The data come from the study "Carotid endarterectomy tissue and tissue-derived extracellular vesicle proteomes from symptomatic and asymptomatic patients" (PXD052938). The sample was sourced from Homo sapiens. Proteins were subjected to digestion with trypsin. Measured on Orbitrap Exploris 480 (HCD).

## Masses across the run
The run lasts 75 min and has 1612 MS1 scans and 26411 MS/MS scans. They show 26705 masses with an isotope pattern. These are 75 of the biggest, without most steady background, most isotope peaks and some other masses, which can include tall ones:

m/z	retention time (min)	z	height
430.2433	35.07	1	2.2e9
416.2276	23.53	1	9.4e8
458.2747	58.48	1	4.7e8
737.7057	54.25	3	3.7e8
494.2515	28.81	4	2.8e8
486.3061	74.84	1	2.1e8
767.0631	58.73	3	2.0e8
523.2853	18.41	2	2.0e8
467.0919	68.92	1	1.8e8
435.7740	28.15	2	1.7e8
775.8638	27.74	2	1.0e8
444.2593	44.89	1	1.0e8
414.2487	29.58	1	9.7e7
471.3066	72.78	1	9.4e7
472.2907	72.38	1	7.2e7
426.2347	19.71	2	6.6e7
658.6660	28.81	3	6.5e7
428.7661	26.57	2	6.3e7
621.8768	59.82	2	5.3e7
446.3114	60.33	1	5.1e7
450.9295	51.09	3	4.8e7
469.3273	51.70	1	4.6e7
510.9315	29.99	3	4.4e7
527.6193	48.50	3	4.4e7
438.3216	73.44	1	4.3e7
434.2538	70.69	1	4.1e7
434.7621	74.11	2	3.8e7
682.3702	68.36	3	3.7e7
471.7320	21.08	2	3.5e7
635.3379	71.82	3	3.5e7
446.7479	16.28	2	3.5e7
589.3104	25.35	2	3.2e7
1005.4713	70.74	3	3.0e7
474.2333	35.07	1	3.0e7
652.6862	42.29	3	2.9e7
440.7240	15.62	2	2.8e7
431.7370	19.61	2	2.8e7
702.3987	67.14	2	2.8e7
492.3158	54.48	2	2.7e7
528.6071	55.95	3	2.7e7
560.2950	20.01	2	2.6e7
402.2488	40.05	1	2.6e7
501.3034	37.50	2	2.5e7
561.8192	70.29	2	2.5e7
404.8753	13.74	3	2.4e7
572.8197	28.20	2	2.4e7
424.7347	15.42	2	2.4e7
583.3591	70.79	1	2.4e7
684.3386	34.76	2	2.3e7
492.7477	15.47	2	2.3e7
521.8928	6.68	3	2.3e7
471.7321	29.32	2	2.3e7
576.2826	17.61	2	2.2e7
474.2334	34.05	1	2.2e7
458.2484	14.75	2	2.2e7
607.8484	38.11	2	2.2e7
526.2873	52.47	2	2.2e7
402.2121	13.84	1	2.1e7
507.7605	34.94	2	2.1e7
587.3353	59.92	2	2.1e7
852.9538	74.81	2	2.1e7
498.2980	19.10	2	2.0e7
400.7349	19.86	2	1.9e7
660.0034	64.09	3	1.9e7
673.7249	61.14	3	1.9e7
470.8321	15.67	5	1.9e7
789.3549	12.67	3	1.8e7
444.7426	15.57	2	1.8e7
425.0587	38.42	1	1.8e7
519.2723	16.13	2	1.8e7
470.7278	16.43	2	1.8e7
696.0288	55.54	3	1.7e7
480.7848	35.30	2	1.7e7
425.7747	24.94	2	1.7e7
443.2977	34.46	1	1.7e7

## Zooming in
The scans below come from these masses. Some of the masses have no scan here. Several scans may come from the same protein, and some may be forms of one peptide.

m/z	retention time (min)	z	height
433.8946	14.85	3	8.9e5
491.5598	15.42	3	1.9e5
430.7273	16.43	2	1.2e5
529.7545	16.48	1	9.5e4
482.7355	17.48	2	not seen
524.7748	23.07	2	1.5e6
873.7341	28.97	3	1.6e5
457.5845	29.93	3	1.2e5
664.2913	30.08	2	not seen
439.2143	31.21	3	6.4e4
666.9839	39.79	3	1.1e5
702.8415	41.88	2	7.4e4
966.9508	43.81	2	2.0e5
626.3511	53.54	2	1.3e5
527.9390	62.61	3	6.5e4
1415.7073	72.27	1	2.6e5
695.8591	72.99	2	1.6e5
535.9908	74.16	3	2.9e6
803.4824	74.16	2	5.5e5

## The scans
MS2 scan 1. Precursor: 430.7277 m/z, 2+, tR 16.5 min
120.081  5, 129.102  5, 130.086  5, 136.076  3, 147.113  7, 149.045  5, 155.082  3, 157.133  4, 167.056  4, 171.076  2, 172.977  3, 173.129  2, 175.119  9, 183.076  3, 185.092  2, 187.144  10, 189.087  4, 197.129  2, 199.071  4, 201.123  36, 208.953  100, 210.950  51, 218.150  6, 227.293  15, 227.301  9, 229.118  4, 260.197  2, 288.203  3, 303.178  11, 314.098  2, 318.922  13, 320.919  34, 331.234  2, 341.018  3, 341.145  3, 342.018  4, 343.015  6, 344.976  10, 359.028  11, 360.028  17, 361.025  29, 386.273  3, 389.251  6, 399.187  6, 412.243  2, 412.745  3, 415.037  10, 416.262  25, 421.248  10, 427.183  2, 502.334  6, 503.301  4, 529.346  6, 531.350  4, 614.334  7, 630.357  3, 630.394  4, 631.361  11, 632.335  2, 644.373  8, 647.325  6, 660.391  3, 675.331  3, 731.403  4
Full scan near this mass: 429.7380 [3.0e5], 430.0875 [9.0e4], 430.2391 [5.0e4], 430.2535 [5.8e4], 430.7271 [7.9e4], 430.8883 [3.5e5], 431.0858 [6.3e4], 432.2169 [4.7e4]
Match: ESDILQR, probability 90%
Source protein: Peripheral plasma membrane protein CASK (CASK, O14936)
Annotation: y3 at 416.26; y2 at 303.18; y1 at 175.12; y5 at 644.37; y4 at 529.35; a2 at 189.09; y6 at 731.40; b2-H2O at 199.07; b3-H2O at 314.10; b4-H2O at 427.18

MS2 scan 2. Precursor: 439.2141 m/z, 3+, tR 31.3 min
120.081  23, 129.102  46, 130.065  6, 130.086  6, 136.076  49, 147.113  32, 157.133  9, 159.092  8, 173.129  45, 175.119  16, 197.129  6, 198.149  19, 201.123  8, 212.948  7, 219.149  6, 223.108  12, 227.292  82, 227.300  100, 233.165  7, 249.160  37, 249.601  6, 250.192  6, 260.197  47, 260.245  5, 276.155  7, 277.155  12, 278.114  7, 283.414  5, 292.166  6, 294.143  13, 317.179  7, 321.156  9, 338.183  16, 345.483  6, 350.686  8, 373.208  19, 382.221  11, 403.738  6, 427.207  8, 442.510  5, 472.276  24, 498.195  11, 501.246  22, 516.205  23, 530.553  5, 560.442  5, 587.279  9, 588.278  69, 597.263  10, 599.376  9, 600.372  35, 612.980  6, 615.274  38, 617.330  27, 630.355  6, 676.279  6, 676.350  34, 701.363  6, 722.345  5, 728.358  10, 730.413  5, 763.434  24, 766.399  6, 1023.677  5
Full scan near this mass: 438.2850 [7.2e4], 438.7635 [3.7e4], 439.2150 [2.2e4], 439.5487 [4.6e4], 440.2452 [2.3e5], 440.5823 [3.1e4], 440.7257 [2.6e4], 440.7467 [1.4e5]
Match: EDRDVLSYYR, probability 99%
Source protein: Inositol 1,4,5-trisphosphate-gated calcium channel ITPR1 (ITPR1, Q14643)
Annotation: y4 at 588.28; immonium Y at 136.08; b5 at 615.27; b4 at 516.21; y3 at 501.25; y1 at 175.12; y2 at 338.18; b4-H2O at 498.20; b6 at 728.36; b5-H2O at 597.26; a5 at 587.28; y2-NH3 at 321.16; y5 at 701.36; b4-H2O++ at 249.60

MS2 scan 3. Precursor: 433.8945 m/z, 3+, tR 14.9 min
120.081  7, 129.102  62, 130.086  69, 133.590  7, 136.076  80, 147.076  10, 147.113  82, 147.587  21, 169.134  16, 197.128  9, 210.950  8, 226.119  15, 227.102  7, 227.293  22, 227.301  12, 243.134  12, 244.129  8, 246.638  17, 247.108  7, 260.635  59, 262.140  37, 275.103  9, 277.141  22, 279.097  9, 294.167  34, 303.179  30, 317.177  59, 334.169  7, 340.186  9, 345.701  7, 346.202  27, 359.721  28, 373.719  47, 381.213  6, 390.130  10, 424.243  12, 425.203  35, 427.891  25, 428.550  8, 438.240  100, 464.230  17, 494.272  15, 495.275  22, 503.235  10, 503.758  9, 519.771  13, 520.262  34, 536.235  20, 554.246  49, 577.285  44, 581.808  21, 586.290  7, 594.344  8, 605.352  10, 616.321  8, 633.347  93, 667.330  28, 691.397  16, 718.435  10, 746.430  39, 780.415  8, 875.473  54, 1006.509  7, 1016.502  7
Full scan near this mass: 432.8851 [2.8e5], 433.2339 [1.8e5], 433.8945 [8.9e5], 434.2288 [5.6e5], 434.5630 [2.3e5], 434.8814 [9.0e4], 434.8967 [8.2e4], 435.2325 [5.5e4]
Match: HRPELIEYDK, probability 99%
Source protein: Alpha-actinin-4 (ACTN4, O43707)
Annotation: b7++ at 438.24; b5 at 633.35; y1 at 147.11; immonium Y at 136.08; y1-NH3 at 130.09; y1-H2O at 129.10; b5++ at 317.18; b4++ at 260.64; b7 at 875.47; y4 at 554.25; b6++ at 373.72; b9++ at 577.29; b6 at 746.43; y2 at 262.14; y3 at 425.20; b2 at 294.17; b4 at 520.26; y5 at 667.33; parent-H2O+++ at 427.89; b2-NH3 at 277.14; y9++ at 581.81; b2++ at 147.59; y4-H2O at 536.24; b8++ at 519.77; internal EL at 243.13; a5 at 605.35; b4-NH3 at 503.24; a6 at 718.44; y8++ at 503.76; internal PEL at 340.19; internal YD at 279.10; y2-H2O at 244.13; b5-NH3 at 616.32; y6 at 780.42; y8 at 1006.51; internal PE at 227.10; y5++ at 334.17

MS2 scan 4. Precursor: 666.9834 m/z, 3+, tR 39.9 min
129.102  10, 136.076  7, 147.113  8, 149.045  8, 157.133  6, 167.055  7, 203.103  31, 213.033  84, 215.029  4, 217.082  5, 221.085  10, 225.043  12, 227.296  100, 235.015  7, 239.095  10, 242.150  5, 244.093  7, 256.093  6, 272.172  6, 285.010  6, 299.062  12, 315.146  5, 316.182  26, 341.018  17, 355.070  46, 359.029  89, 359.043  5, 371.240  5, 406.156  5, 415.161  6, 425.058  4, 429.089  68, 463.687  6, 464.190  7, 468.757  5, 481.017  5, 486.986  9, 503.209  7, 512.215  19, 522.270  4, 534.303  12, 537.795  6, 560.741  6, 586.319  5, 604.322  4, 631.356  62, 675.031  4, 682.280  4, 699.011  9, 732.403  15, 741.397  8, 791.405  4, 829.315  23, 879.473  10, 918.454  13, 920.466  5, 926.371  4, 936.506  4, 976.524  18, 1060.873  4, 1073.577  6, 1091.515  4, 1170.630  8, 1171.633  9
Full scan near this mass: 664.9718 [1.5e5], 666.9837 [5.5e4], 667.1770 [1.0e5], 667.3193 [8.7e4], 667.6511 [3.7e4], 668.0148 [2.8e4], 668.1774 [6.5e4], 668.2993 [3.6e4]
Match: GSEAEAHM[+15.9949]PPPFTPYVPR, probability 99%
Source protein: Mechanosensitive cation channel TMEM63A (TMEM63A, O94886)
Annotation: y5 at 631.36; y5++ at 316.18; b8 at 829.32; b10++ at 512.22; y8 at 976.52; y6 at 732.40; y4 at 534.30; y7 at 879.47; y10 isotope at 1171.63; y10 at 1170.63; b10-H2O++ at 503.21; immonium Y at 136.08; b9++ isotope at 464.19; b11++ at 560.74; y2 at 272.17; b9++ at 463.69; b8++ at 415.16; y9 at 1073.58; b3-H2O at 256.09; y3 at 371.24; b8-H2O++ at 406.16; b7 at 682.28; b9 at 926.37

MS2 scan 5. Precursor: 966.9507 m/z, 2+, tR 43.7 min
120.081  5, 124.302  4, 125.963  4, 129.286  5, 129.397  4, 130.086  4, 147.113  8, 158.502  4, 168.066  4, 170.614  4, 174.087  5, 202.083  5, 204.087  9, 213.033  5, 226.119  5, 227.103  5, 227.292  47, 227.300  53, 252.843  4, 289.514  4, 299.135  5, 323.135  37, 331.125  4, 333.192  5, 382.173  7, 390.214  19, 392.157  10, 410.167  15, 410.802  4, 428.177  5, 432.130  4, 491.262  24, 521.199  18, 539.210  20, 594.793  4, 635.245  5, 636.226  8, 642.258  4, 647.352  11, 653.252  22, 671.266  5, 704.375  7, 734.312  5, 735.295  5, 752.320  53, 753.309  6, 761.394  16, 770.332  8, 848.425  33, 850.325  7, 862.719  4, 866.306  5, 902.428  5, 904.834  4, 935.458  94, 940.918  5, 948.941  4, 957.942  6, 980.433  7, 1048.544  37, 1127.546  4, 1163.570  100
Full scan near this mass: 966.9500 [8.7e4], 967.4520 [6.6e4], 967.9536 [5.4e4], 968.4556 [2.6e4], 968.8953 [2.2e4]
Match: EPNSENVDISSGGGVTGWK, probability 99%
Source protein: Ras-related protein Rab-10 (RAB10, P61026)
Annotation: y12 at 1163.57; y10 at 935.46; b7-H2O at 752.32; y11 at 1048.54; b3-H2O at 323.14; y9 at 848.43; y4 at 491.26; b6-H2O at 653.25; b5-H2O at 539.21; y3 at 390.21; y8 at 761.39; b4-H2O at 410.17; y6 at 647.35; b7 at 770.33; y1 at 147.11; y7 at 704.38; b9-H2O at 980.43; b7-NH3 at 753.31; parent-H2O++ at 957.94; y2 at 333.19; internal NS at 202.08; b6 at 671.27; internal PNS at 299.14; b4 at 428.18; internal NS-CO at 174.09; b2 at 227.10; y18++ at 902.43; internal NSE at 331.13; y1-NH3 at 130.09

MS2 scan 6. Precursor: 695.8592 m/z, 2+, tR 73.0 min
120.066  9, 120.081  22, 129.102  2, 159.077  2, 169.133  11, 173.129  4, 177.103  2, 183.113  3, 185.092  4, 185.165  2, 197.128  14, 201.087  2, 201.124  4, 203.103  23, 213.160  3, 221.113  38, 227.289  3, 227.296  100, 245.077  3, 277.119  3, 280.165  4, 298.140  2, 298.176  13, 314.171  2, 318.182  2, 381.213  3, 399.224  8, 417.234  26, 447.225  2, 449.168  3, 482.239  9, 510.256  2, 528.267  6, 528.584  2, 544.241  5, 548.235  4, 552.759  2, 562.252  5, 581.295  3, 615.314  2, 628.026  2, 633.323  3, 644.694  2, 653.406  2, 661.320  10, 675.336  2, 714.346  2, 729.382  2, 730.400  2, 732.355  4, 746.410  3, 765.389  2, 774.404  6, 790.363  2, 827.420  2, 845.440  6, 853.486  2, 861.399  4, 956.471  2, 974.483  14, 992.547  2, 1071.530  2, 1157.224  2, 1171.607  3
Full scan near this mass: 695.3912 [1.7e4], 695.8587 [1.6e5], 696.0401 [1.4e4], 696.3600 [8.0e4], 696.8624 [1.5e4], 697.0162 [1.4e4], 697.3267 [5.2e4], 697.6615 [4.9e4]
Match: LGFEDVIAEPVTT, probability 99%
Source protein: Caveolin-2 (CAV2, P51636)
Annotation: y2 at 221.11; y4 at 417.23; y2-H2O at 203.10; immonium F at 120.08; b9 at 974.48; internal PV at 197.13; internal PVT at 298.18; internal PV-CO at 169.13; b6 at 661.32; y1 at 120.07; y4-H2O at 399.22; b8 at 845.44; b7 at 774.40; y5-H2O at 528.27; b5 at 562.25; b5-H2O at 544.24; internal VT at 201.12; internal VT-CO at 173.13; internal PVT-H2O at 280.17; a6 at 633.32; internal FE at 277.12; internal GFED at 449.17; internal ED at 245.08; a7 at 746.41; internal VI at 213.16; internal VT-H2O at 183.11; b4 at 447.23; internal AEP at 298.14; b9-H2O at 956.47; internal AE at 201.09; y7 at 730.40; internal VI-CO at 185.17; b3 at 318.18; internal IAE at 314.17; b10 at 1071.53

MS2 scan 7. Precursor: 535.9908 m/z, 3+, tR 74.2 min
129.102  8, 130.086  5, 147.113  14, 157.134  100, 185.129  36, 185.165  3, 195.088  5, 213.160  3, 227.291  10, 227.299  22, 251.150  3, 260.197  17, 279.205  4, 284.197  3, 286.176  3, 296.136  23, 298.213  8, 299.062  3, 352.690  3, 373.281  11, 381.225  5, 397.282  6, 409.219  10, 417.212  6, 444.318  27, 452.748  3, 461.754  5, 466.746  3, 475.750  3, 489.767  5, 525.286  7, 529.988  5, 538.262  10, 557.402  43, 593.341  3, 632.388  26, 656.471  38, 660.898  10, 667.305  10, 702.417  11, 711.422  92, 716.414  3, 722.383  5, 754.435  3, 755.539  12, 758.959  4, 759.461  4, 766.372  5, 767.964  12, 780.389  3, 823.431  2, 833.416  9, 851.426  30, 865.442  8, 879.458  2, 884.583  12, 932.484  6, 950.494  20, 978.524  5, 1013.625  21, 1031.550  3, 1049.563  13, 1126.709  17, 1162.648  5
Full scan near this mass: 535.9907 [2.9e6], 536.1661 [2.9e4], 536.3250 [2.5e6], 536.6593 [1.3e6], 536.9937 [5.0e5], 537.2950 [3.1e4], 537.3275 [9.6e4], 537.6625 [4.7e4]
Match: ALTGHLEEVVLALLK, probability 99%
Source protein: Annexin A1 (ANXA1, P04083)
Annotation: a2 at 157.13; y13++ at 711.42; y5 at 557.40; y6 at 656.47; b2 at 185.13; b8 at 851.43; y4 at 444.32; y11++ at 632.39; internal TGH at 296.14; y9 at 1013.63; b9 at 950.49; y2 at 260.20; y10 at 1126.71; y1 at 147.11; b10 at 1049.56; y14++ at 767.96; y8 at 884.58; y7 at 755.54; y3 at 373.28; y13-H2O++ at 702.42; y12++ at 660.90; internal LTGH at 409.22; b8-H2O at 833.42; y1-H2O at 129.10; internal LAL at 298.21; b10++ at 525.29; b8-H2O++ at 417.21; b9-H2O at 932.48; internal VLAL at 397.28; y1-NH3 at 130.09; b7 at 722.38; b11 at 1162.65; internal GH at 195.09; parent-H2O+++ at 529.99; y14-H2O++ isotope at 759.46; y5++ at 279.21; y14-H2O++ at 758.96; b9-H2O++ at 466.75; internal VLA at 284.20; internal VL-CO at 185.17; b7-H2O++ at 352.69; internal VL at 213.16; internal HL at 251.15; b9++ at 475.75; b10-H2O at 1031.55; b6 at 593.34; b3 at 286.18; a8 at 823.43

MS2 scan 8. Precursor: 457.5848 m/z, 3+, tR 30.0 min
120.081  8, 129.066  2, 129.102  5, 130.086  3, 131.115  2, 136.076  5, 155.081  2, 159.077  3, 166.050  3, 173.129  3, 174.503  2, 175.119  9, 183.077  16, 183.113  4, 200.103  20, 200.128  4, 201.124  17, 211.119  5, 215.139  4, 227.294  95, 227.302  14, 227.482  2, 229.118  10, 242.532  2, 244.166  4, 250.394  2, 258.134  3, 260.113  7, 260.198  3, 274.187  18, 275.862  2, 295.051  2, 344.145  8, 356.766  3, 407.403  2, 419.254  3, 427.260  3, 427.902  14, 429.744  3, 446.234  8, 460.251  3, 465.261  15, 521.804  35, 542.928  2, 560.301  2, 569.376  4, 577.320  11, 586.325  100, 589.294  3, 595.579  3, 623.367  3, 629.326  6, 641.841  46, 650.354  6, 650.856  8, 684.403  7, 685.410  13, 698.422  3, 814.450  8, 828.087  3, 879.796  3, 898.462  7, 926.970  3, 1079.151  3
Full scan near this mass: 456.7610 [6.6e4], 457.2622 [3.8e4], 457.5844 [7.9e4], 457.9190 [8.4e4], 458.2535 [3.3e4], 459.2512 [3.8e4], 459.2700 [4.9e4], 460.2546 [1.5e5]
Match: AQELARLEGEVR, probability 99%
Source protein: Laminin subunit beta-1 (LAMB1, P07942)
Annotation: y10++ at 586.33; y11-NH3++ at 641.84; y9++ at 521.80; b2 at 200.10; y2 at 274.19; internal EV-CO at 201.12; b2-NH3 at 183.08; y8++ at 465.26; y10-H2O++ at 577.32; internal EV at 229.12; y1 at 175.12; y11++ isotope at 650.86; y11++ at 650.35; y4 at 460.25; y7++ at 429.74; y5 at 589.29

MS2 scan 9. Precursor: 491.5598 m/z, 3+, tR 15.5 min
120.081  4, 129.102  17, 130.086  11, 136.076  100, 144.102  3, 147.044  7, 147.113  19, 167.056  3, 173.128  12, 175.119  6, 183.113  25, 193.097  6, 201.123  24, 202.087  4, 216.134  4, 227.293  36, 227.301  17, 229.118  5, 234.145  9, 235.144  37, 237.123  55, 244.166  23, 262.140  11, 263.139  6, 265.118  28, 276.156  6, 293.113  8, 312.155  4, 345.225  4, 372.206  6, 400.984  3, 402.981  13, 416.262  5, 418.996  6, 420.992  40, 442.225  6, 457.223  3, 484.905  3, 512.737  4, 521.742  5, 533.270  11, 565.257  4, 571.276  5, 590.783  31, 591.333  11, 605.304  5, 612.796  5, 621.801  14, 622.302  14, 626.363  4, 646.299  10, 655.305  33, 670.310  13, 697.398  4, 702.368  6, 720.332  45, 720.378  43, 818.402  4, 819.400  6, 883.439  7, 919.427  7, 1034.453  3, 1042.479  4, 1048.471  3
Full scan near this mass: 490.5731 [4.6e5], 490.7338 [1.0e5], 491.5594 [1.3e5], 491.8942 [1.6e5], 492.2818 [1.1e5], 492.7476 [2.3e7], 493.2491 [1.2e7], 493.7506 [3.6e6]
Match: YEDNQRYLEDK, probability 99%
Source protein: Laminin subunit beta-1 (LAMB1, P07942)
Annotation: immonium Y at 136.08; y10++ at 655.31; y9++ at 590.78; a2 at 265.12; y1 at 147.11; y1-H2O at 129.10; y2 at 262.14; y8++ at 533.27; y1-NH3 at 130.09; y10-H2O++ at 646.30; b2 at 293.11

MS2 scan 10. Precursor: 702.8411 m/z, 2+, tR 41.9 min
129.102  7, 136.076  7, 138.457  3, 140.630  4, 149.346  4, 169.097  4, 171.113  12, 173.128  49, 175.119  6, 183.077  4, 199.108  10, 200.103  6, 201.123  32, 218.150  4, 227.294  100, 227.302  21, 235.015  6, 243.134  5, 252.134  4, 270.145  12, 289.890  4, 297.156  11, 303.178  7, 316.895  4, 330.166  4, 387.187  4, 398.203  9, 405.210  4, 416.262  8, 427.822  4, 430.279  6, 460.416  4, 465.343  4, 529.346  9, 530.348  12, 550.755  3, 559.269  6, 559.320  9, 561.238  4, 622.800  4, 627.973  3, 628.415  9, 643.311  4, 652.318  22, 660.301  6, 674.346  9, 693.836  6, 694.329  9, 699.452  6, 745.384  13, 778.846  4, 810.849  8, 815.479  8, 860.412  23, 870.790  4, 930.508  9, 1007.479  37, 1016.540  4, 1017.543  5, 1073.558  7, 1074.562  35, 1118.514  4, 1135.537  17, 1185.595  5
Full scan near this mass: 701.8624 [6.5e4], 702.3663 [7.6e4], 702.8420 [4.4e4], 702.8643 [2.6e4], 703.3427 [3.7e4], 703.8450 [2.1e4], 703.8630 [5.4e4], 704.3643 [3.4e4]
Match: TPAQFDADELRAA, probability 99%
Source protein: Annexin A1 (ANXA1, P04083)
Annotation: y9 at 1007.48; y8 at 860.41; y12++ at 652.32; y10 at 1135.54; y7 at 745.38; b3 at 270.15; a2 at 171.11; internal PAQ at 297.16; b2 at 199.11; parent-NH3++ at 694.33; b4 at 398.20; y5 at 559.32; y6 at 674.35; y10-H2O++ at 559.27; parent-H2O++ at 693.84; y4 at 430.28; b6 at 660.30; y10-NH3 at 1118.51; y12-H2O++ at 643.31; b3-H2O at 252.13; b11++ at 622.80

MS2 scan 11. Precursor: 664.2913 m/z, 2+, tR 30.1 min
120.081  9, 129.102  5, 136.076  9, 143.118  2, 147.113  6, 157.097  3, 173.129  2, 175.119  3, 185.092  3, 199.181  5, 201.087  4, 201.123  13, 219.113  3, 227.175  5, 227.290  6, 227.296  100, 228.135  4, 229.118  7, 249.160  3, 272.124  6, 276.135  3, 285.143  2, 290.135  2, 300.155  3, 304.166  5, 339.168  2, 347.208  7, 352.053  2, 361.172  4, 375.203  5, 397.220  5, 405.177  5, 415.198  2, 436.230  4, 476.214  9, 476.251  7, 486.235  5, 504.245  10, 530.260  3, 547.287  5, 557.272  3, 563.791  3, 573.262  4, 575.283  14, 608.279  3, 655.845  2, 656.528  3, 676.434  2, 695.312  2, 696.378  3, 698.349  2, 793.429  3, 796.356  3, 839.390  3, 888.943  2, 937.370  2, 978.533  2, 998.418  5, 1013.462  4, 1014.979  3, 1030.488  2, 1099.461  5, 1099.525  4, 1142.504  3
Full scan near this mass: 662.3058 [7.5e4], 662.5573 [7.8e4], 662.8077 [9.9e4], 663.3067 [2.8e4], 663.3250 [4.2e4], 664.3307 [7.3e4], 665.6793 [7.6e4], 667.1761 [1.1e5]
Match: DITSDTSGDFRN, probability 80% or something unlisted, probability 20%
Source protein: Annexin A1 (ANXA1, P04083), if the peptide is right
Annotation: a2 at 201.12; immonium F at 120.08; b2 at 229.12; y10 at 1099.46; y9 at 998.42; y3 at 436.23; y7 at 796.36; y5 at 608.28; y6 at 695.31

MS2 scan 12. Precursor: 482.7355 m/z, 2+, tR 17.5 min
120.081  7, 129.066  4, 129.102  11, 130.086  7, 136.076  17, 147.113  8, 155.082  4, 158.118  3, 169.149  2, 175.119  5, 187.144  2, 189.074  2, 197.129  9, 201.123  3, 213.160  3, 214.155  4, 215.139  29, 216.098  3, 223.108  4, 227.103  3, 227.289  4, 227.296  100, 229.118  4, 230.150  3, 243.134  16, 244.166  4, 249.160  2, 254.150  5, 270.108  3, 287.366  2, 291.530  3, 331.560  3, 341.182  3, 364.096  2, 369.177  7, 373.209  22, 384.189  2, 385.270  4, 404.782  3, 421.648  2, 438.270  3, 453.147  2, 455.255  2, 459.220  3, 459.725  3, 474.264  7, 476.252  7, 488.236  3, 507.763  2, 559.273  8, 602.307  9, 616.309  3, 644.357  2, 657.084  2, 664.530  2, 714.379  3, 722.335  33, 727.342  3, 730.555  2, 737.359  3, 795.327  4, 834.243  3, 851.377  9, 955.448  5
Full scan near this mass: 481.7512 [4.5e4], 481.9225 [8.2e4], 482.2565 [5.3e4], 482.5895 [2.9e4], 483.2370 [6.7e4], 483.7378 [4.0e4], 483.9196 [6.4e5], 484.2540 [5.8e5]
Match: LEYADPEK, probability 99%
Source protein: Caveolin-2 (CAV2, P51636)
Annotation: y6 at 722.34; a2 at 215.14; y3 at 373.21; immonium Y at 136.08; b2 at 243.13; y1-H2O at 129.10; y7 at 851.38; y1 at 147.11; y5 at 559.27; y1-NH3 at 130.09; y4 at 488.24; b4-H2O at 459.22

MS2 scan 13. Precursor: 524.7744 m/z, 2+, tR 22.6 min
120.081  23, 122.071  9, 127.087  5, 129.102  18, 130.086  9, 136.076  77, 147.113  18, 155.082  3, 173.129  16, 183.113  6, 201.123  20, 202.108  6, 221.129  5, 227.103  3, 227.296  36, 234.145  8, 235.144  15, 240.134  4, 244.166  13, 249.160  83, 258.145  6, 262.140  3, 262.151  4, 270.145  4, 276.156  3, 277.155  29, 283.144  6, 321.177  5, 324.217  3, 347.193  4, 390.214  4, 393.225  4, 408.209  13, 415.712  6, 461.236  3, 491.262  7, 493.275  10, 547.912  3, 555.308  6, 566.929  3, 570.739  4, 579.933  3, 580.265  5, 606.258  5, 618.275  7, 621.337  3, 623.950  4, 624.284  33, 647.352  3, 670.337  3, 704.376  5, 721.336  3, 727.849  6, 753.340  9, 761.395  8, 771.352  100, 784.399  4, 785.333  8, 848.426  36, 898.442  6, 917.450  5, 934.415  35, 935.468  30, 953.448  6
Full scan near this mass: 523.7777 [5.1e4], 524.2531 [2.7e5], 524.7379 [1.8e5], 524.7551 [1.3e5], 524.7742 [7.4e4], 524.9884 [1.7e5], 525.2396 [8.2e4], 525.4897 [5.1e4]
Compared with scan 5, the neutral mass is about 884.35 Da lighter. Shared peaks include that scan's y1, y3, y4, y6, y7, y8, y9 and y10.
Match: ISSGGGVTGWK, probability 99%
Source protein: Ras-related protein Rab-10 (RAB10, P61026)
Annotation: y9 at 848.43; y10 at 935.47; b2 at 201.12; y1-H2O at 129.10; y1 at 147.11; a2 at 173.13; y1-NH3 at 130.09; y8 at 761.40; y4 at 491.26; y9-H2O++ at 415.71; b2-H2O at 183.11; internal GVT at 258.15; y7 at 704.38; y10-H2O at 917.45; y3 at 390.21; b3-H2O at 270.15; internal GVT-H2O at 240.13; y6 at 647.35

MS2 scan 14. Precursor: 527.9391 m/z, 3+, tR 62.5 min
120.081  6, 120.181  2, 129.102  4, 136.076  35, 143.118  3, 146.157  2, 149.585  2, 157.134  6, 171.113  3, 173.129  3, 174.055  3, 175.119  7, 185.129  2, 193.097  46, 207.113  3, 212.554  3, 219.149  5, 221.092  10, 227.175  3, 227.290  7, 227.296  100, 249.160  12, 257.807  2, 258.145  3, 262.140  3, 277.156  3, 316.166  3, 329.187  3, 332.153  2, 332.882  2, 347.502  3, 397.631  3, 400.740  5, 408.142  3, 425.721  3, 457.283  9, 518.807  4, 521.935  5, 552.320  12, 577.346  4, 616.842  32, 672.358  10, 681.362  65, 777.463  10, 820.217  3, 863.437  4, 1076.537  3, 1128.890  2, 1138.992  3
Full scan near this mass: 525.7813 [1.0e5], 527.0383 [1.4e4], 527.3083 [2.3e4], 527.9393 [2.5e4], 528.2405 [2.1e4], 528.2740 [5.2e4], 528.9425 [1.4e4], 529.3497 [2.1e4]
Match: GYEEW[+3.9949]LLNEIRR, probability 90%
Source protein: Alpha-actinin-4 (ACTN4, O43707) (or a close relative)
Annotation: y10++ at 681.36; a2 at 193.10; immonium Y at 136.08; y9++ at 616.84; y8++ at 552.32; b2 at 221.09; y10-H2O++ at 672.36; y7++ at 457.28; y1 at 175.12; y6++ at 400.74; parent-H2O+++ at 521.94; internal LL at 227.18

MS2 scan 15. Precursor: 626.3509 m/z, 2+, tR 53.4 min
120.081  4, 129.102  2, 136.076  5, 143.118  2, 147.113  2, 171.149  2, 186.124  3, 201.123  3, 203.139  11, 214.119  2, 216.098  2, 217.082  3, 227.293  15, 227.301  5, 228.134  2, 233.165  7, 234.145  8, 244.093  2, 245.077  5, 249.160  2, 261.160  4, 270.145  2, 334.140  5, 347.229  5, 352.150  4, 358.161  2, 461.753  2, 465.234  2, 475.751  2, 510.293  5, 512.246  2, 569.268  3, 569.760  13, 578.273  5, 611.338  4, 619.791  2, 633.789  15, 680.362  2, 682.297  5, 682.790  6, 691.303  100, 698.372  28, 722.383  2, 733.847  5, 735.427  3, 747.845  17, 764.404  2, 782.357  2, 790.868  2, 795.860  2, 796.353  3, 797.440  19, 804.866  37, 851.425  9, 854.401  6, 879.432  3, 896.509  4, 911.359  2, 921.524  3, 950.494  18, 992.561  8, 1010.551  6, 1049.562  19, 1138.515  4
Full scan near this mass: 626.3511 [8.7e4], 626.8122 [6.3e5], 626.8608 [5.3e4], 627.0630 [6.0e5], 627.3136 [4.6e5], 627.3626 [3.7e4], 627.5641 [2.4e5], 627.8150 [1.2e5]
Against scan 7, this peptide measures about 354.26 Da lighter. Shared peaks include that scan's b7, b8, b9, b9++ and b10. Moved by the same mass: scan 7's y5 to 203.14 (y2 here).
Match: ALTGHLEEVVLA, probability 55% or something unlisted, probability 45%
Source protein: Annexin A1 (ANXA1, P04083), if the peptide is right
Annotation: b10 at 1049.56; b9 at 950.49; y2 at 203.14; b8 at 851.43; b7 at 722.38; b9++ at 475.75

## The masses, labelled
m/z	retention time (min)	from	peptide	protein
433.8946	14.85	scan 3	HRPELIEYDK	ACTN4
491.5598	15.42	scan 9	YEDNQRYLEDK	LAMB1
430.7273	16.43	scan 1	ESDILQR	CASK
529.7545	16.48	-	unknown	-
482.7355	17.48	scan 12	LEYADPEK	CAV2
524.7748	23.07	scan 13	ISSGGGVTGWK	RAB10
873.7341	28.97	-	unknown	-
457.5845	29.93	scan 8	AQELARLEGEVR	LAMB1
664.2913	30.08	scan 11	DITSDTSGDFRN (uncertain)	ANXA1, if the peptide is right
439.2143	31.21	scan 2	EDRDVLSYYR	ITPR1
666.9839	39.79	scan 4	GSEAEAHM[+15.9949]PPPFTPYVPR	TMEM63A
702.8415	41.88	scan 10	TPAQFDADELRAA	ANXA1
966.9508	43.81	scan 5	EPNSENVDISSGGGVTGWK	RAB10
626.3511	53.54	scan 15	ALTGHLEEVVLA (uncertain)	ANXA1, if the peptide is right
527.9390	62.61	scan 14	GYEEW[+3.9949]LLNEIRR	ACTN4 (or a close relative)
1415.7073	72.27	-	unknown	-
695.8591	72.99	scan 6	LGFEDVIAEPVTT	CAV2
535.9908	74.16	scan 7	ALTGHLEEVVLALLK	ANXA1
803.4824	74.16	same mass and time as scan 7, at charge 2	ALTGHLEEVVLALLK	ANXA1

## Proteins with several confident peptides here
- Scans 3 and 14: 2 peptides of Alpha-actinin-4 (ACTN4, O43707). These scans cover residues 205-214 and 396-407 of its 911 residues. 1 of the peptides could also come from a close relative.
- Scans 5 and 13: 2 peptides of Ras-related protein Rab-10 (RAB10, P61026). These scans cover residues 178-196 of its 200 residues.
- Scans 6 and 12: 2 peptides of Caveolin-2 (CAV2, P51636). These scans cover residues 25-32 and 51-63 of its 162 residues.
- Scans 7 and 10: 2 peptides of Annexin A1 (ANXA1, P04083). These scans cover residues 99-126 of its 346 residues. Scans 11 and 15 may belong here too.
- Scans 8 and 9: 2 peptides of Laminin subunit beta-1 (LAMB1, P07942). These scans cover residues 1747-1769 of its 1786 residues.